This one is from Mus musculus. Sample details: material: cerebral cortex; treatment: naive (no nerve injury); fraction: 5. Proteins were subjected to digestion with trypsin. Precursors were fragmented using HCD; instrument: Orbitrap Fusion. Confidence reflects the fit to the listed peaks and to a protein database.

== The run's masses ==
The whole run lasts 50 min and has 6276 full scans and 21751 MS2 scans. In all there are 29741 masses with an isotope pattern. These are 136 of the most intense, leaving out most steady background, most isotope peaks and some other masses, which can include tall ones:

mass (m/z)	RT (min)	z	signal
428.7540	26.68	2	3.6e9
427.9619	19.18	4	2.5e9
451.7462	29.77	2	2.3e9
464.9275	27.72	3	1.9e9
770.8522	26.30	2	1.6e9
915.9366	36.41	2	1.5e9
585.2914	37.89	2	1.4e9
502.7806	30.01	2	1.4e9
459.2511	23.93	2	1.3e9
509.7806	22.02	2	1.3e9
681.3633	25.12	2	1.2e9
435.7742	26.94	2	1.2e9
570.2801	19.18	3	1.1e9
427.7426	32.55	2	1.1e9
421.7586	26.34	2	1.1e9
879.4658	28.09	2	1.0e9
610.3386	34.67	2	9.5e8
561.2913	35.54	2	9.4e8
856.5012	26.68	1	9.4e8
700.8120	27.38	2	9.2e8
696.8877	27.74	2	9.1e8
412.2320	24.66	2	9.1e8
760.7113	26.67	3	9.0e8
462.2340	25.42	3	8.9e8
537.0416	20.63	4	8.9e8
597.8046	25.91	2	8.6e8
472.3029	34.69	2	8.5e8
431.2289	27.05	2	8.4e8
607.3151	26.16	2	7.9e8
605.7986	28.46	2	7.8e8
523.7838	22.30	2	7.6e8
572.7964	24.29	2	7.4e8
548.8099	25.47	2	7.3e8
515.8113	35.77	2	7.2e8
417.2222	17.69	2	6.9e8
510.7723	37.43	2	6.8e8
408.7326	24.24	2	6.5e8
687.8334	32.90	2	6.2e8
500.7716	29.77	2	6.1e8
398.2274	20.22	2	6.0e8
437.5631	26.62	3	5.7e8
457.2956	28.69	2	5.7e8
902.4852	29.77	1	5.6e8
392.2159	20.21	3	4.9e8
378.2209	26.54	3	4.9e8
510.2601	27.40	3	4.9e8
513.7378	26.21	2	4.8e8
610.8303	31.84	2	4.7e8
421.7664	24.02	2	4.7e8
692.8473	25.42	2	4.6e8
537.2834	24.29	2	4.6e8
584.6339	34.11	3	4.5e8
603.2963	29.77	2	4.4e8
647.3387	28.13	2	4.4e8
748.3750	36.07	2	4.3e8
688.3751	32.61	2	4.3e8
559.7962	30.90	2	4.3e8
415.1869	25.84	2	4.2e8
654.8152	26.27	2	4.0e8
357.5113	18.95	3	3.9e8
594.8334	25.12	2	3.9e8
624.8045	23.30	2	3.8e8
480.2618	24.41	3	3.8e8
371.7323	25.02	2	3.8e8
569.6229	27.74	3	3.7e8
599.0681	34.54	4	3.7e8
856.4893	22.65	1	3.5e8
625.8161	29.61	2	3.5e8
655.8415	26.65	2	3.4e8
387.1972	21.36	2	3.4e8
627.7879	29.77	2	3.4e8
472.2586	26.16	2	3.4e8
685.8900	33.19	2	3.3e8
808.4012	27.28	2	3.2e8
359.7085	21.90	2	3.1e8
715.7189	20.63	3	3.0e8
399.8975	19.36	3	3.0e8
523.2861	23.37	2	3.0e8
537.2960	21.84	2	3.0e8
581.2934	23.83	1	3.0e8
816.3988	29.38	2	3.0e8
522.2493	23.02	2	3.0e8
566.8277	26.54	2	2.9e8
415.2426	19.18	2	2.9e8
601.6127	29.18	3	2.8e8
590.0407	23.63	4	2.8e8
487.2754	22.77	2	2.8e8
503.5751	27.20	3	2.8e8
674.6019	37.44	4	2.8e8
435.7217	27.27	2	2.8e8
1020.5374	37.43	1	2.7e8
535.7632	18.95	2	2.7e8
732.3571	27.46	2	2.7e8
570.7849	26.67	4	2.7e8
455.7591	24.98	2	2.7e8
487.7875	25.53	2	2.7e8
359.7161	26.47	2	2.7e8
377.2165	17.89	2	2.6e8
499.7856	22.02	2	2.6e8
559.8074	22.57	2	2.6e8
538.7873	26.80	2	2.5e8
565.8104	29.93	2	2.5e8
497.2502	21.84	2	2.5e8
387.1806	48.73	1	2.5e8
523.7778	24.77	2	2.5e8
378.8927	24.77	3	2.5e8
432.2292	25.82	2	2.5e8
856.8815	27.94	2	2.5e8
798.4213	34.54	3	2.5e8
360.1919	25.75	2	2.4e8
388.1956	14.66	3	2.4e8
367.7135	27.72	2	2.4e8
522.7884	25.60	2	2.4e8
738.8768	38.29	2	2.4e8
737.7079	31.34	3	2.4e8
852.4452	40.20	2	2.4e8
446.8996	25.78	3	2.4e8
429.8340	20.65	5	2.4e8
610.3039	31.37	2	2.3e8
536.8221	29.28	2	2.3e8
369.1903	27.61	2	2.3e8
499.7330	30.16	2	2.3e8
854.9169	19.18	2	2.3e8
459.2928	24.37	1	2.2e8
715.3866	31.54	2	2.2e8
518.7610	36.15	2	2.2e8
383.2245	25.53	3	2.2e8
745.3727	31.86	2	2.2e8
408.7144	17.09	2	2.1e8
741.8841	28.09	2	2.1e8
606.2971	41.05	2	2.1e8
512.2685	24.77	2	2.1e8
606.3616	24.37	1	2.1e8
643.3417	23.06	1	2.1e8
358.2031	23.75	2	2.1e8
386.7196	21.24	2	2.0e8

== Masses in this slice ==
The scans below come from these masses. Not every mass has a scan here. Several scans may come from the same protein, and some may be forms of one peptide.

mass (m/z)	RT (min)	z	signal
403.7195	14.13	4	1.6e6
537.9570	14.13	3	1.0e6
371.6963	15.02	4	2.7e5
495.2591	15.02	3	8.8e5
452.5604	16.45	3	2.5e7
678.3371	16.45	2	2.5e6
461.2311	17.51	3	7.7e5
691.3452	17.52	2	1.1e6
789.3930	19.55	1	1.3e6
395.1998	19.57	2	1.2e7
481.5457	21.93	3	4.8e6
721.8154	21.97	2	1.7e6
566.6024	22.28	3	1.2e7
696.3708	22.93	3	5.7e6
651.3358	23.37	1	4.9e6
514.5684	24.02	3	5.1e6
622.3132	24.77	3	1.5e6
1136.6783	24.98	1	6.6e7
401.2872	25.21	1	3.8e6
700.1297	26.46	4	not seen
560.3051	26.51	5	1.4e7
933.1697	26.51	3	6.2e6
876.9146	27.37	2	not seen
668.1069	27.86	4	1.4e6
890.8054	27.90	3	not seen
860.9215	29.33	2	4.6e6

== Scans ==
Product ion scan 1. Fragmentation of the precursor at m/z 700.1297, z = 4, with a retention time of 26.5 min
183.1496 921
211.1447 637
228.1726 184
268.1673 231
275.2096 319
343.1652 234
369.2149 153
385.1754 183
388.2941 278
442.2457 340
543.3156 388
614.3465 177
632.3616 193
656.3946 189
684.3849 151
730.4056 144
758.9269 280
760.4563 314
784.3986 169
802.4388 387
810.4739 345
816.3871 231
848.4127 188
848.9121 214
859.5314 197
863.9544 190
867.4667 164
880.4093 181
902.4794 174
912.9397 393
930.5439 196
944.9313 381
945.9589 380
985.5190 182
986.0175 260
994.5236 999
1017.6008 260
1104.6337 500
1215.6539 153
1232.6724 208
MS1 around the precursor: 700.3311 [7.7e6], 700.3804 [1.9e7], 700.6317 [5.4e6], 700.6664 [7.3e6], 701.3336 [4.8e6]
Peaks accounted for: 183.1496 PL-CO internal; 211.1447 PL internal; 228.1726 VK internal; 268.1673 b3; 275.2096 y2; 369.2149 b4; 385.1754 PSAE internal; 388.2941 y3; 614.3465 y5-H2O; 632.3616 y5; 730.4056 y14++; 758.9269 y15++; 760.4563 y6; 802.4388 y16++; 810.4739 b8; 859.5314 y7; 902.4794 y18++; 985.5190 y20-H2O++; 986.0175 y20-NH3++; 994.5236 y20++; 1017.6008 y9; 1104.6337 y10; 1215.6539 y11-NH3; 1232.6724 y11
Possible sequences: {"GPLTDVKVPSAESGGGLQSSAVKEDLKK": "99%"}
From: MICOS complex subunit Mic25 (Chchd6, Q91VN4)

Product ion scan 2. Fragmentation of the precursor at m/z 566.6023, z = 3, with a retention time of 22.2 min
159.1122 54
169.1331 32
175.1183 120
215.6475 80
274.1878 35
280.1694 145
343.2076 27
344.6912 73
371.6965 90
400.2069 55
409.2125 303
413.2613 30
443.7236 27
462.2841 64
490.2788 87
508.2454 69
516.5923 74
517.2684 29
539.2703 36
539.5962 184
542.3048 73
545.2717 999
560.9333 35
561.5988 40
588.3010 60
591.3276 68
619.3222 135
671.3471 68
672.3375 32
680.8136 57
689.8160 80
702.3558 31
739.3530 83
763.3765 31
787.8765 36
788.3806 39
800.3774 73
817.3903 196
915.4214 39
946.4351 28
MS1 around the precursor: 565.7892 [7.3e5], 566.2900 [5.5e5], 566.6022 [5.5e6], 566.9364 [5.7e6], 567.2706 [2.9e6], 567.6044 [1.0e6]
Peaks accounted for: 175.1183 y1; 215.6475 y3++; 274.1878 y2; 280.1694 y4++; 343.2076 b3; 344.6912 y5++; 400.2069 y6-H2O++; 409.2125 y6++; 413.2613 y3-NH3; 462.2841 a4; 490.2788 b4; 542.3048 y4-NH3; 545.2717 precursor-CH4SO+++; 560.9333 precursor-NH3+++; 591.3276 a5; 619.3222 b5; 671.3471 y5-NH3; 702.3558 b6-CH4SO; 817.3903 b7-CH4SO; 915.4214 y7-NH3
Possible sequences: {"RVSFEM[Oxidation]DEEERVR": "99%"}
From: MICOS complex subunit Mic25 (Chchd6, Q91VN4)

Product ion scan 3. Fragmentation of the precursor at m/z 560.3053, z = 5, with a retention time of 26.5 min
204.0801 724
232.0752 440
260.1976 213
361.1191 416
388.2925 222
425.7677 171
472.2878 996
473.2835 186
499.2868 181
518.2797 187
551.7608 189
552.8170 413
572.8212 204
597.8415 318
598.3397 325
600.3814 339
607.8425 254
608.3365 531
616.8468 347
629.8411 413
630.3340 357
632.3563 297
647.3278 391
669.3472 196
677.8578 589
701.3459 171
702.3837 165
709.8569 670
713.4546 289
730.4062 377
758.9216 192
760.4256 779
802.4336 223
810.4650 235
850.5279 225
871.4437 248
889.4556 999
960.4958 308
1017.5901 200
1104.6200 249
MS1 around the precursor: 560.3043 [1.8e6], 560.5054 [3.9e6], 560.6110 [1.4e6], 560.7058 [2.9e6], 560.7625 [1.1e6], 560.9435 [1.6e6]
The same neutral mass as scan 1, at another charge and at about the same time. The peaks in common include scan 1's b8, y3, y5, y9, y10, y14++, y15++ and y16++.
Peaks accounted for: 388.2925 y3; 552.8170 y10++; 607.8425 y11-H2O++; 608.3365 y11-NH3++; 616.8468 y11++; 632.3563 y5; 730.4062 y14++; 758.9216 y15++; 802.4336 y16++; 810.4650 b8; 1017.5901 y9; 1104.6200 y10
Possible sequences: {"GPLTDVKVPSAESGGGLQSSAVKEDLKK": "90%"}
From: MICOS complex subunit Mic25 (Chchd6, Q91VN4)

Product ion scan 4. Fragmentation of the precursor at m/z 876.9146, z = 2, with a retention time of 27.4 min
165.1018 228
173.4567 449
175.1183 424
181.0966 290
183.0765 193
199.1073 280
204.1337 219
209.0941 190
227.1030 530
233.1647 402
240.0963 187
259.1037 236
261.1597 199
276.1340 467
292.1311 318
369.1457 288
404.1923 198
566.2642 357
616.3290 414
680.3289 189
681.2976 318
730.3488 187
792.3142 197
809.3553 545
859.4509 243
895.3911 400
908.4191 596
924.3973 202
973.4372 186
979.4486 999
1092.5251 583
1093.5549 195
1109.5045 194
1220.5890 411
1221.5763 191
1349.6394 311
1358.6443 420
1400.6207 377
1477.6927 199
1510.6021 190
Peaks accounted for: 175.1183 y1; 259.1037 b2-NH3; 276.1340 b2; 404.1923 b3; 566.2642 y4; 681.2976 y5; 730.3488 y12-H2O++; 792.3142 y6-NH3; 809.3553 y6; 908.4191 y7; 979.4486 y8; 1092.5251 y9; 1220.5890 y10; 1349.6394 y11; 1477.6927 y12
Possible sequences: {"FQQEQLAVQDEM[Dioxidation]VR": "85%"}
From: MICOS complex subunit Mic25 (Chchd6, Q91VN4)

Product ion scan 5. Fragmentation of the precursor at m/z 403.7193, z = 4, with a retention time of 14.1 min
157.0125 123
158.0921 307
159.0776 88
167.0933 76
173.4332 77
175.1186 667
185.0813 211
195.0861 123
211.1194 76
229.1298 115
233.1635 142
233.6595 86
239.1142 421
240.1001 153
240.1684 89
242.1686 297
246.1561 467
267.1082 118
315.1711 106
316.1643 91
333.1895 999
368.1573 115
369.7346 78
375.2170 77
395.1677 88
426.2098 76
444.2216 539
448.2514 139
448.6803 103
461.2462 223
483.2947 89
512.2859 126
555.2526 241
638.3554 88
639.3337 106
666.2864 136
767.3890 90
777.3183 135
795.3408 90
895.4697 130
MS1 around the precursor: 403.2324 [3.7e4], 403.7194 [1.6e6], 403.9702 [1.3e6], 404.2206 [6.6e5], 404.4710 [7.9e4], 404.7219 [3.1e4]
Peaks accounted for: 158.0921 y1-NH3; 159.0776 AS internal; 175.1186 y1; 211.1194 TH-CO internal; 229.1298 y2-NH3; 239.1142 TH internal; 240.1684 b2-NH3; 246.1561 y2; 267.1082 HE internal; 316.1643 y3-NH3; 333.1895 y3; 368.1573 THE internal; 375.2170 b7-NH3++; 395.1677 HEQ internal; 444.2216 y4-NH3; 448.2514 b8++; 461.2462 y4; 512.2859 b9++
Possible sequences: {"KKASLTHEQQQSAR": "90%"}
From: MICOS complex subunit Mic25 (Chchd6, Q91VN4)

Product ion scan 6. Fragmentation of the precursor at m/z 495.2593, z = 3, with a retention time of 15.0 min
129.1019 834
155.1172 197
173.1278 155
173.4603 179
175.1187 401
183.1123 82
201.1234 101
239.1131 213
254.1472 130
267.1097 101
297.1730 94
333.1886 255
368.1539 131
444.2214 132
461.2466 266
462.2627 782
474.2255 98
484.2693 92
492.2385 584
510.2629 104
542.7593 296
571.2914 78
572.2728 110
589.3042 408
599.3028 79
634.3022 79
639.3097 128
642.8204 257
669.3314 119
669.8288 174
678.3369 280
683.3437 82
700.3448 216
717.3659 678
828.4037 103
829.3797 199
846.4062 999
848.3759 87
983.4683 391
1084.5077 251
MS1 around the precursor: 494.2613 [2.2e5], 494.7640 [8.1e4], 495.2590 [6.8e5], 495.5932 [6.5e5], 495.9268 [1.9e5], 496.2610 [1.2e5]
Against scan 5, this peptide measures about 128.09 Da lighter. Shared peaks include scan 5's y1, y3 and y4.
Peaks accounted for: 173.1278 SL-CO internal; 175.1187 y1; 183.1123 b2-NH3; 201.1234 SL internal; 239.1131 TH internal; 267.1097 HE internal; 333.1886 y3; 368.1539 THE internal; 444.2214 y4-NH3; 461.2466 y4; 492.2385 y8++; 542.7593 y9++; 571.2914 y5-H2O; 572.2728 y5-NH3; 589.3042 y5; 599.3028 y10++; 634.3022 y11-NH3++; 642.8204 y11++; 669.3314 y12-H2O++; 669.8288 y12-NH3++; 678.3369 y12++; 700.3448 y6-NH3; 717.3659 y6; 828.4037 y7-H2O; 829.3797 y7-NH3; 846.4062 y7; 983.4683 y8; 1084.5077 y9
Possible sequences: {"KASLTHEQQQSAR": "99%"}
From: MICOS complex subunit Mic25 (Chchd6, Q91VN4)

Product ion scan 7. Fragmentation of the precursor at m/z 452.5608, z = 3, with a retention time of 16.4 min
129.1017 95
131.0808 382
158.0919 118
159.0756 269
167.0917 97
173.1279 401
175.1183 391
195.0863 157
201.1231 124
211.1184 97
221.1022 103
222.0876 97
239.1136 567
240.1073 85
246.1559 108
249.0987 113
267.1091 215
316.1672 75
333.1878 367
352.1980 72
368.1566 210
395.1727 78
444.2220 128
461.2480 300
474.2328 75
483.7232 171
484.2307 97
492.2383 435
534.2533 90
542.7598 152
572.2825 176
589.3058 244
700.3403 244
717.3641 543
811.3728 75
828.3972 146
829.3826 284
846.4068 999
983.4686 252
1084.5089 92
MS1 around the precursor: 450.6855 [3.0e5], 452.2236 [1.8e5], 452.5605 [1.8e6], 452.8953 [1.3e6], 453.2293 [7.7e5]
Compared with scan 6, this peptide measures about 128.10 Da lighter. The peaks in common include scan 6's y4, y5, y6, y7, y8, y8++, y9 and y9++.
Peaks accounted for: 131.0808 a2; 158.0919 y1-NH3; 159.0756 b2; 173.1279 SL-CO internal; 175.1183 y1; 201.1231 SL internal; 211.1184 TH-CO internal; 221.1022 TH-H2O internal; 239.1136 TH internal; 246.1559 y2; 249.0987 HE-H2O internal; 267.1091 HE internal; 333.1878 y3; 352.1980 LTH internal; 368.1566 THE internal; 444.2220 y4-NH3; 461.2480 y4; 483.7232 y8-NH3++; 492.2383 y8++; 534.2533 y9-NH3++; 542.7598 y9++; 572.2825 y5-NH3; 589.3058 y5; 700.3403 y6-NH3; 717.3641 y6; 828.3972 y7-H2O; 829.3826 y7-NH3; 846.4068 y7; 983.4686 y8; 1084.5089 y9
Possible sequences: {"ASLTHEQQQSAR": "99%"}
From: MICOS complex subunit Mic25 (Chchd6, Q91VN4)

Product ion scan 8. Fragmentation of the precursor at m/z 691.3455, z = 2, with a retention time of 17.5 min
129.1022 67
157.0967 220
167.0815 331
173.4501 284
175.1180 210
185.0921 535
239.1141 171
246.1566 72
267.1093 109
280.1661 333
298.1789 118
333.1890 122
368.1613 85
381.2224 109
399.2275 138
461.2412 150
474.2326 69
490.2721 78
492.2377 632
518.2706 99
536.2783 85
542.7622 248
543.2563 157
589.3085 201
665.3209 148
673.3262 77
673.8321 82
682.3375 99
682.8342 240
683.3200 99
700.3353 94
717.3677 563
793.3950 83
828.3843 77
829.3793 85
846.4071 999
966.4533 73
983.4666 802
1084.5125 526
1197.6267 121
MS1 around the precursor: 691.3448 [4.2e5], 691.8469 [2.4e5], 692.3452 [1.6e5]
Against scan 7, the neutral mass is about 26.02 Da heavier. Recurring here: that scan's y4, y5, y6, y7, y8, y8++, y9 and y9++. Moved by the same mass: that scan's b2 to 185.0921.
Peaks accounted for: 157.0967 a2; 167.0815 b2-H2O; 175.1180 y1; 185.0921 b2; 239.1141 TH internal; 246.1566 y2; 267.1093 HE internal; 280.1661 b3-H2O; 298.1789 b3; 333.1890 y3; 399.2275 b4; 461.2412 y4; 492.2377 y8++; 518.2706 b5-H2O; 536.2783 b5; 542.7622 y9++; 589.3085 y5; 665.3209 b6; 682.3375 precursor-H2O++; 682.8342 precursor-NH3++; 700.3353 y6-NH3; 717.3677 y6; 793.3950 b7; 828.3843 y7-H2O; 829.3793 y7-NH3; 846.4071 y7; 966.4533 y8-NH3; 983.4666 y8; 1084.5125 y9
Possible sequences: {"[Delta:H(2)C(2)]-ASLTHEQQQSAR": "90%"}
From: MICOS complex subunit Mic25 (Chchd6, Q91VN4)

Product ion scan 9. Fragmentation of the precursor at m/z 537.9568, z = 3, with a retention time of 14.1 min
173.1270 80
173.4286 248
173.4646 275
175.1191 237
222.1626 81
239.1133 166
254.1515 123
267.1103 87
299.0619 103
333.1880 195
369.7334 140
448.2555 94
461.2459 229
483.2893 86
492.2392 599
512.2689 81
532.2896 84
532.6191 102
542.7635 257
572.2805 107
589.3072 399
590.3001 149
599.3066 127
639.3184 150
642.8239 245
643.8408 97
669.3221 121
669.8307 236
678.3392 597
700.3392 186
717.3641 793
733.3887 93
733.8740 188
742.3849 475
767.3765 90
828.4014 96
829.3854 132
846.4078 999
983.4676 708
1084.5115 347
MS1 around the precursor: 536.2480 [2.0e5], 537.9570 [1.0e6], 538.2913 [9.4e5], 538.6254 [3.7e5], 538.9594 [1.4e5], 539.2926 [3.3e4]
The same neutral mass as scan 5, in a different charge state and at about the same time. Recurring here: that scan's b8++, y1, y3 and y4.
Peaks accounted for: 175.1191 y1; 239.1133 TH internal; 267.1103 HE internal; 333.1880 y3; 448.2555 b8++; 461.2459 y4; 492.2392 y8++; 532.2896 precursor-NH3+++; 532.6191 precursor-NH3+++ M+1; 542.7635 y9++; 572.2805 y5-NH3; 589.3072 y5; 590.3001 y10-H2O++; 599.3066 y10++; 642.8239 y11++; 669.8307 y12-NH3++; 678.3392 y12++; 700.3392 y6-NH3; 717.3641 y6; 733.3887 y13-H2O++; 733.8740 y13-NH3++; 742.3849 y13++; 828.4014 y7-H2O; 829.3854 y7-NH3; 846.4078 y7; 983.4676 y8; 1084.5115 y9
Possible sequences: {"KKASLTHEQQQSAR": "99%"}
From: MICOS complex subunit Mic25 (Chchd6, Q91VN4)

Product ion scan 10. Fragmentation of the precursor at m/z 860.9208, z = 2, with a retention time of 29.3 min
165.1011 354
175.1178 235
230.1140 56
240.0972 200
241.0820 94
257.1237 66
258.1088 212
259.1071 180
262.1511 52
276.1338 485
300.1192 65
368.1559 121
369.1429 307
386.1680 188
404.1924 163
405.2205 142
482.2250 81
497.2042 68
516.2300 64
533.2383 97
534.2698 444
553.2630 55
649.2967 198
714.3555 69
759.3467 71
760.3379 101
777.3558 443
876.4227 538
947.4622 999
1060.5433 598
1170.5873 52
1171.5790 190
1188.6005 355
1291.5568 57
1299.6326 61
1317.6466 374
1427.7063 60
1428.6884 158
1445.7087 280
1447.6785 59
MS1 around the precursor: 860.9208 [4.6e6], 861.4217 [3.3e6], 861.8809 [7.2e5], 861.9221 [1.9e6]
Compared with scan 4, this peptide measures about 31.99 Da lighter. The peaks in common include that scan's b2, b3 and y1. Shifted by that mass: scan 4's y4 to 534.2698, y5 to 649.2967, y6 to 777.3558, y7 to 876.4227, y8 to 947.4622.
Peaks accounted for: 175.1178 y1; 230.1140 QE-CO internal; 240.0972 QE-H2O internal; 257.1237 QQ internal; 258.1088 QE internal; 259.1071 b2-NH3; 276.1338 b2; 368.1559 QQE-H2O internal; 386.1680 QQE internal; 404.1924 b3; 533.2383 b4; 534.2698 y4; 649.2967 y5; 714.3555 y12-H2O++; 759.3467 y6-H2O; 777.3558 y6; 876.4227 y7; 947.4622 y8; 1060.5433 y9; 1170.5873 y10-H2O; 1171.5790 y10-NH3; 1188.6005 y10; 1299.6326 y11-H2O; 1317.6466 y11; 1428.6884 y12-NH3; 1445.7087 y12
Possible sequences: {"FQQEQLAVQDEMVR": "99%"}
From: MICOS complex subunit Mic25 (Chchd6, Q91VN4)

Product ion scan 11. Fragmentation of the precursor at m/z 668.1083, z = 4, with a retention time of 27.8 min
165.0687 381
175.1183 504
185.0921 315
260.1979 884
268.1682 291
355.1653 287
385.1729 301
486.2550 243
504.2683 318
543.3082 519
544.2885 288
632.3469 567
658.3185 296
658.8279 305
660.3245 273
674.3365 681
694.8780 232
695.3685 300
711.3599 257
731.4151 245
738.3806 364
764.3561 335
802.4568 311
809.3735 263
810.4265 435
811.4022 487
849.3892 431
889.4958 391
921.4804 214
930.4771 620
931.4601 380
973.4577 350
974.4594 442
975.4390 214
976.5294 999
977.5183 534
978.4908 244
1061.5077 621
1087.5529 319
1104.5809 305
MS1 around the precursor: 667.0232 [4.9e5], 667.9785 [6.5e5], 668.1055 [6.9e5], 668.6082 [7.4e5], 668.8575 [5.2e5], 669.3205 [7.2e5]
Relative to scan 1, this peptide measures about 128.09 Da lighter. Recurring here: that scan's b3. Moved by the same mass, divided by the ion's charge: scan 1's y5 to 504.2683 (y4 here), y9 to 889.4958 (y8 here), y10 to 976.5294 (y9 here), y11 to 1104.5809 (y10 here), y15++ to 694.8780 (y14++ here).
Peaks accounted for: 185.0921 PS internal; 260.1979 y2; 268.1682 b3; 385.1729 PSAE internal; 486.2550 y4-H2O; 504.2683 y4; 544.2885 y10-NH3++; 694.8780 y14++; 738.3806 y15++; 802.4568 y7; 889.4958 y8; 921.4804 y19-H2O++; 930.4771 y19++; 976.5294 y9; 977.5183 b10-NH3; 1087.5529 y10-NH3; 1104.5809 y10
Possible sequences: {"GPLTDVKVPSAESGGGLQSSAVKEDLK": "90%"}
From: MICOS complex subunit Mic25 (Chchd6, Q91VN4)

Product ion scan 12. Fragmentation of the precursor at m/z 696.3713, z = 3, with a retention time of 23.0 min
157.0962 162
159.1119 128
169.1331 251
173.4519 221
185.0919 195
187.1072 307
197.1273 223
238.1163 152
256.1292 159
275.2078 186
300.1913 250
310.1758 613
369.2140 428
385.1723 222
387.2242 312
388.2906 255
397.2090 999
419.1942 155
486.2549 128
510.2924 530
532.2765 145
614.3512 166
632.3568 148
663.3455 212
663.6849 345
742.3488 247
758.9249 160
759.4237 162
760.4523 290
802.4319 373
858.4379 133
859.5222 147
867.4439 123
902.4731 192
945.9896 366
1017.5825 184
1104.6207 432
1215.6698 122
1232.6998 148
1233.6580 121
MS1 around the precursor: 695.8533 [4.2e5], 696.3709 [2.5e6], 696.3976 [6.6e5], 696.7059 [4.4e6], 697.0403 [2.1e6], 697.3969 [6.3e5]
Against scan 1, this peptide measures about 710.40 Da lighter. Shared peaks include that scan's y5, y6, y7, y9, y10, y15++, y16++ and y18++.
Peaks accounted for: 169.1331 a2; 197.1273 b2; 238.1163 PSA-H2O internal; 256.1292 PSA internal; 275.2078 y2; 385.1723 PSAE internal; 388.2906 y3; 486.2549 KEDL internal; 614.3512 y5-H2O; 632.3568 y5; 663.3455 y20+++; 663.6849 y20+++ M+1; 758.9249 y15++; 759.4237 y15++ M+1; 760.4523 y6; 802.4319 y16++; 858.4379 y17-NH3++; 859.5222 y7; 902.4731 y18++; 945.9896 y19++; 1017.5825 y9; 1104.6207 y10; 1215.6698 y11-NH3
Possible sequences: {"VPSAESGGGLQSSAVKEDLKK": "99%"}
From: MICOS complex subunit Mic25 (Chchd6, Q91VN4)

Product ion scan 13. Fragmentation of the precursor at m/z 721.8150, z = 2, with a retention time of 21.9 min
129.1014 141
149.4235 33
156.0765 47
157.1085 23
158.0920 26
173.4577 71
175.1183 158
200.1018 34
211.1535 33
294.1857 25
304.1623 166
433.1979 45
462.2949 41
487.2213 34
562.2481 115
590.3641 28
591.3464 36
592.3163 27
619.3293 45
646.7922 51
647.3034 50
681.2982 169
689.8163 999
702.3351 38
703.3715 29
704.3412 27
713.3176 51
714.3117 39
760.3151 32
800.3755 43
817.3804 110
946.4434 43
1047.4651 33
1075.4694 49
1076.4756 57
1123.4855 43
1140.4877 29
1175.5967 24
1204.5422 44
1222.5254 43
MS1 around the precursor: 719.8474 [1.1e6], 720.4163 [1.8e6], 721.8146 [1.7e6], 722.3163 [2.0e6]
Peaks accounted for: 157.1085 y1-H2O; 158.0920 y1-NH3; 175.1183 y1; 304.1623 y2; 433.1979 y3; 562.2481 y4; 619.3293 b5; 689.8163 precursor-CH4SO++; 760.3151 y6-CH4SO; 817.3804 b7-CH4SO; 1075.4694 b9-CH4SO; 1076.4756 b9-CH4SO M+1; 1222.5254 y10-CH4SO
Possible sequences: {"RVSFEM[Oxidation]DEEER": "99%"}
From: MICOS complex subunit Mic25 (Chchd6, Q91VN4)

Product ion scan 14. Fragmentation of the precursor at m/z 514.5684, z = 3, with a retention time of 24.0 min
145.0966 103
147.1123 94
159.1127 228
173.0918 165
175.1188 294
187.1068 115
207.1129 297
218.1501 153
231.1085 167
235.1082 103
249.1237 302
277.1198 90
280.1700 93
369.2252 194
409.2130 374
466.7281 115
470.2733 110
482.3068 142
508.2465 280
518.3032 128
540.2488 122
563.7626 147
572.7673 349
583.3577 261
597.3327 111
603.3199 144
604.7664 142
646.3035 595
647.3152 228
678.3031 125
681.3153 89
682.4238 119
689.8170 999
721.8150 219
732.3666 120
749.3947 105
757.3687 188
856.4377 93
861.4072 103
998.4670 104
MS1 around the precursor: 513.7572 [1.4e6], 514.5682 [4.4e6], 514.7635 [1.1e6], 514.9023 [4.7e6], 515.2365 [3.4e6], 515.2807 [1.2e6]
Against scan 2, the neutral mass is about 156.10 Da lighter. Recurring here: that scan's y1, y4++ and y6++. Shifted by that mass: that scan's b3 to 187.1068 (b2 here).
Peaks accounted for: 159.1127 a2; 175.1188 y1; 187.1068 b2; 280.1700 y4++; 409.2130 y6++; 466.7281 y7++; 508.2465 y8-CH4SO++; 540.2488 y8++; 572.7673 y9-CH4SO++; 604.7664 y9++; 646.3035 y10-CH4SO++; 678.3031 y10++; 689.8170 y11-CH4SO++; 721.8150 y11++
Possible sequences: {"VSFEM[Oxidation]DEEERVR": "99%"}
From: MICOS complex subunit Mic25 (Chchd6, Q91VN4)

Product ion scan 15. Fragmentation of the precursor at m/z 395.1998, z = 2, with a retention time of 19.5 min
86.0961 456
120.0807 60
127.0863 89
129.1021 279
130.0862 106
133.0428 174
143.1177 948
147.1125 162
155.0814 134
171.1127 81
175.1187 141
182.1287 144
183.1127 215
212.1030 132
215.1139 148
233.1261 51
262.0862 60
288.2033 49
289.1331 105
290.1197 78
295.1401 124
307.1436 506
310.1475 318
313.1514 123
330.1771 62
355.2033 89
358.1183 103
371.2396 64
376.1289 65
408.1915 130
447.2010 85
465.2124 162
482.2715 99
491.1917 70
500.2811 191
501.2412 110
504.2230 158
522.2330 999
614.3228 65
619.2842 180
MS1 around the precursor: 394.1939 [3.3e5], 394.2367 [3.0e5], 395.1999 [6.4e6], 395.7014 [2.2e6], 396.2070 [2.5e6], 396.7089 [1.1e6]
Peaks accounted for: 86.0961 immonium L/I; 127.0863 PG-CO internal; 129.1021 y1-H2O; 130.0862 y1-NH3; 133.0428 immonium C(cam); 143.1177 a2; 147.1125 y1; 155.0814 PG internal; 171.1127 b2; 212.1030 PGG internal; 262.0862 TC[Carbamidomethyl] internal; 289.1331 y2-H2O; 290.1197 y2-NH3; 307.1436 y2; 310.1475 y6++; 313.1514 PGGT internal; 376.1289 GGTC[Carbamidomethyl] internal; 408.1915 y3; 447.2010 y4-H2O; 465.2124 y4; 504.2230 y5-H2O; 522.2330 y5; 619.2842 y6
Possible sequences: {"GLPGGTC[Carbamidomethyl]K": "99%"}
From: MICOS complex subunit Mic25 (Chchd6, Q91VN4)

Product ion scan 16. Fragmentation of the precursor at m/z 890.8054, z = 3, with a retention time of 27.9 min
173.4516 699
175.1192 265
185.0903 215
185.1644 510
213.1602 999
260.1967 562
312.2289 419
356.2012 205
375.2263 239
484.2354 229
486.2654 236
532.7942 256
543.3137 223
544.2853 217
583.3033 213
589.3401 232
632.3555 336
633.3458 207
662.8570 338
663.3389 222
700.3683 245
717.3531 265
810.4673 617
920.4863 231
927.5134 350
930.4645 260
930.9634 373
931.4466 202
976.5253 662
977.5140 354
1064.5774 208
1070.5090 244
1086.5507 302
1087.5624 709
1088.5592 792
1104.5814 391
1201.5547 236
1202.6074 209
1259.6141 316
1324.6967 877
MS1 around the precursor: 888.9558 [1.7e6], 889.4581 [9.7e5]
Peaks accounted for: 260.1967 y2; 356.2012 b7++; 375.2263 y3; 484.2354 b5; 544.2853 y10-NH3++; 583.3033 b6; 632.3555 y5; 810.4673 b8; 930.4645 y19++; 930.9634 y19++ M+1; 976.5253 y9; 977.5140 b10-NH3; 1087.5624 y10-NH3; 1088.5592 y10-NH3 M+1; 1104.5814 y10
Possible sequences: {"GPLTDVKVPSAESGGGLQSSAVKEDLK via the M+1 peak": "90%"}
From: MICOS complex subunit Mic25 (Chchd6, Q91VN4)

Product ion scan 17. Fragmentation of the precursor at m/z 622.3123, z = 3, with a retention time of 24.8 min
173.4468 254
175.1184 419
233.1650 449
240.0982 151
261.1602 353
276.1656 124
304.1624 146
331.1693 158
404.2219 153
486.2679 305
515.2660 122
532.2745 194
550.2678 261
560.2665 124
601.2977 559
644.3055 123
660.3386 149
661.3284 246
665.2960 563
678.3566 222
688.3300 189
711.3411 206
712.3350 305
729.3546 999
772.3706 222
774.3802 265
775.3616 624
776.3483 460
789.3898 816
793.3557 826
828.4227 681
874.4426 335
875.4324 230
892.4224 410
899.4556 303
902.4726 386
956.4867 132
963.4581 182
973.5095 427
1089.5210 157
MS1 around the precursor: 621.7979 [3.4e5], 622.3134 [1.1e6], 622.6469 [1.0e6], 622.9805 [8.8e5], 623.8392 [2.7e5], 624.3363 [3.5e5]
Peaks accounted for: 175.1184 y1; 276.1656 b2; 331.1693 b5++; 404.2219 b3; 486.2679 y4-CH4SO; 515.2660 b4-NH3; 550.2678 y4; 601.2977 y5-CH4SO; 644.3055 b5-NH3; 661.3284 b5; 665.2960 y5; 729.3546 y6-CH4SO; 772.3706 b6-NH3; 789.3898 b6; 793.3557 y6; 828.4227 y7-CH4SO; 892.4224 y7; 899.4556 y8-CH4SO; 902.4726 b7; 956.4867 b8-NH3; 963.4581 y8; 973.5095 b8
Possible sequences: {"KFQQEQLAVQDEM[Oxidation]VR": "99%"}
From: MICOS complex subunit Mic25 (Chchd6, Q91VN4)

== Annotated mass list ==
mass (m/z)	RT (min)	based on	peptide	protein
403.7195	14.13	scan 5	KKASLTHEQQQSAR	Chchd6
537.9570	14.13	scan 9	KKASLTHEQQQSAR	Chchd6
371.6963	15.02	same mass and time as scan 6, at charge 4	KASLTHEQQQSAR	Chchd6
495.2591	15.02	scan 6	KASLTHEQQQSAR	Chchd6
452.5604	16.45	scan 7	ASLTHEQQQSAR	Chchd6
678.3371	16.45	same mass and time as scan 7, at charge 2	ASLTHEQQQSAR	Chchd6
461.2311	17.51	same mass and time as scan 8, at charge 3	[Delta:H(2)C(2)]-ASLTHEQQQSAR	Chchd6
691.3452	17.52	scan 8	[Delta:H(2)C(2)]-ASLTHEQQQSAR	Chchd6
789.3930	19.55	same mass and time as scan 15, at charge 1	GLPGGTC[Carbamidomethyl]K	Chchd6
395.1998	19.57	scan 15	GLPGGTC[Carbamidomethyl]K	Chchd6
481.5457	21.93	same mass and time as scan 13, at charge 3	RVSFEM[Oxidation]DEEER	Chchd6
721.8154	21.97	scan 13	RVSFEM[Oxidation]DEEER	Chchd6
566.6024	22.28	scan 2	RVSFEM[Oxidation]DEEERVR	Chchd6
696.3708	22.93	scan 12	VPSAESGGGLQSSAVKEDLKK	Chchd6
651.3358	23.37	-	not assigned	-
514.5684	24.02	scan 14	VSFEM[Oxidation]DEEERVR	Chchd6
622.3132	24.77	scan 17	KFQQEQLAVQDEM[Oxidation]VR	Chchd6
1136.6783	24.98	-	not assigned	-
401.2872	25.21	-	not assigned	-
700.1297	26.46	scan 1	GPLTDVKVPSAESGGGLQSSAVKEDLKK	Chchd6
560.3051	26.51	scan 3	GPLTDVKVPSAESGGGLQSSAVKEDLKK	Chchd6
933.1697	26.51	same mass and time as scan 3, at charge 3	GPLTDVKVPSAESGGGLQSSAVKEDLKK	Chchd6
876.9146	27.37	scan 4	FQQEQLAVQDEM[Dioxidation]VR	Chchd6
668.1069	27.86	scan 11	GPLTDVKVPSAESGGGLQSSAVKEDLK	Chchd6
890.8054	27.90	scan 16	GPLTDVKVPSAESGGGLQSSAVKEDLK via the M+1 peak	Chchd6
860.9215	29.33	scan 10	FQQEQLAVQDEMVR	Chchd6

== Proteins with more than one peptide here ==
- Scans 1, 2, 3, 4, 5, 6, 7, 8, 9, 10, 11, 12, 13, 14, 15, 16 and 17: 12 peptides of MICOS complex subunit Mic25 (Chchd6, Q91VN4). These scans cover residues 11-23, 92-141 and 161-174 of its 273 residues.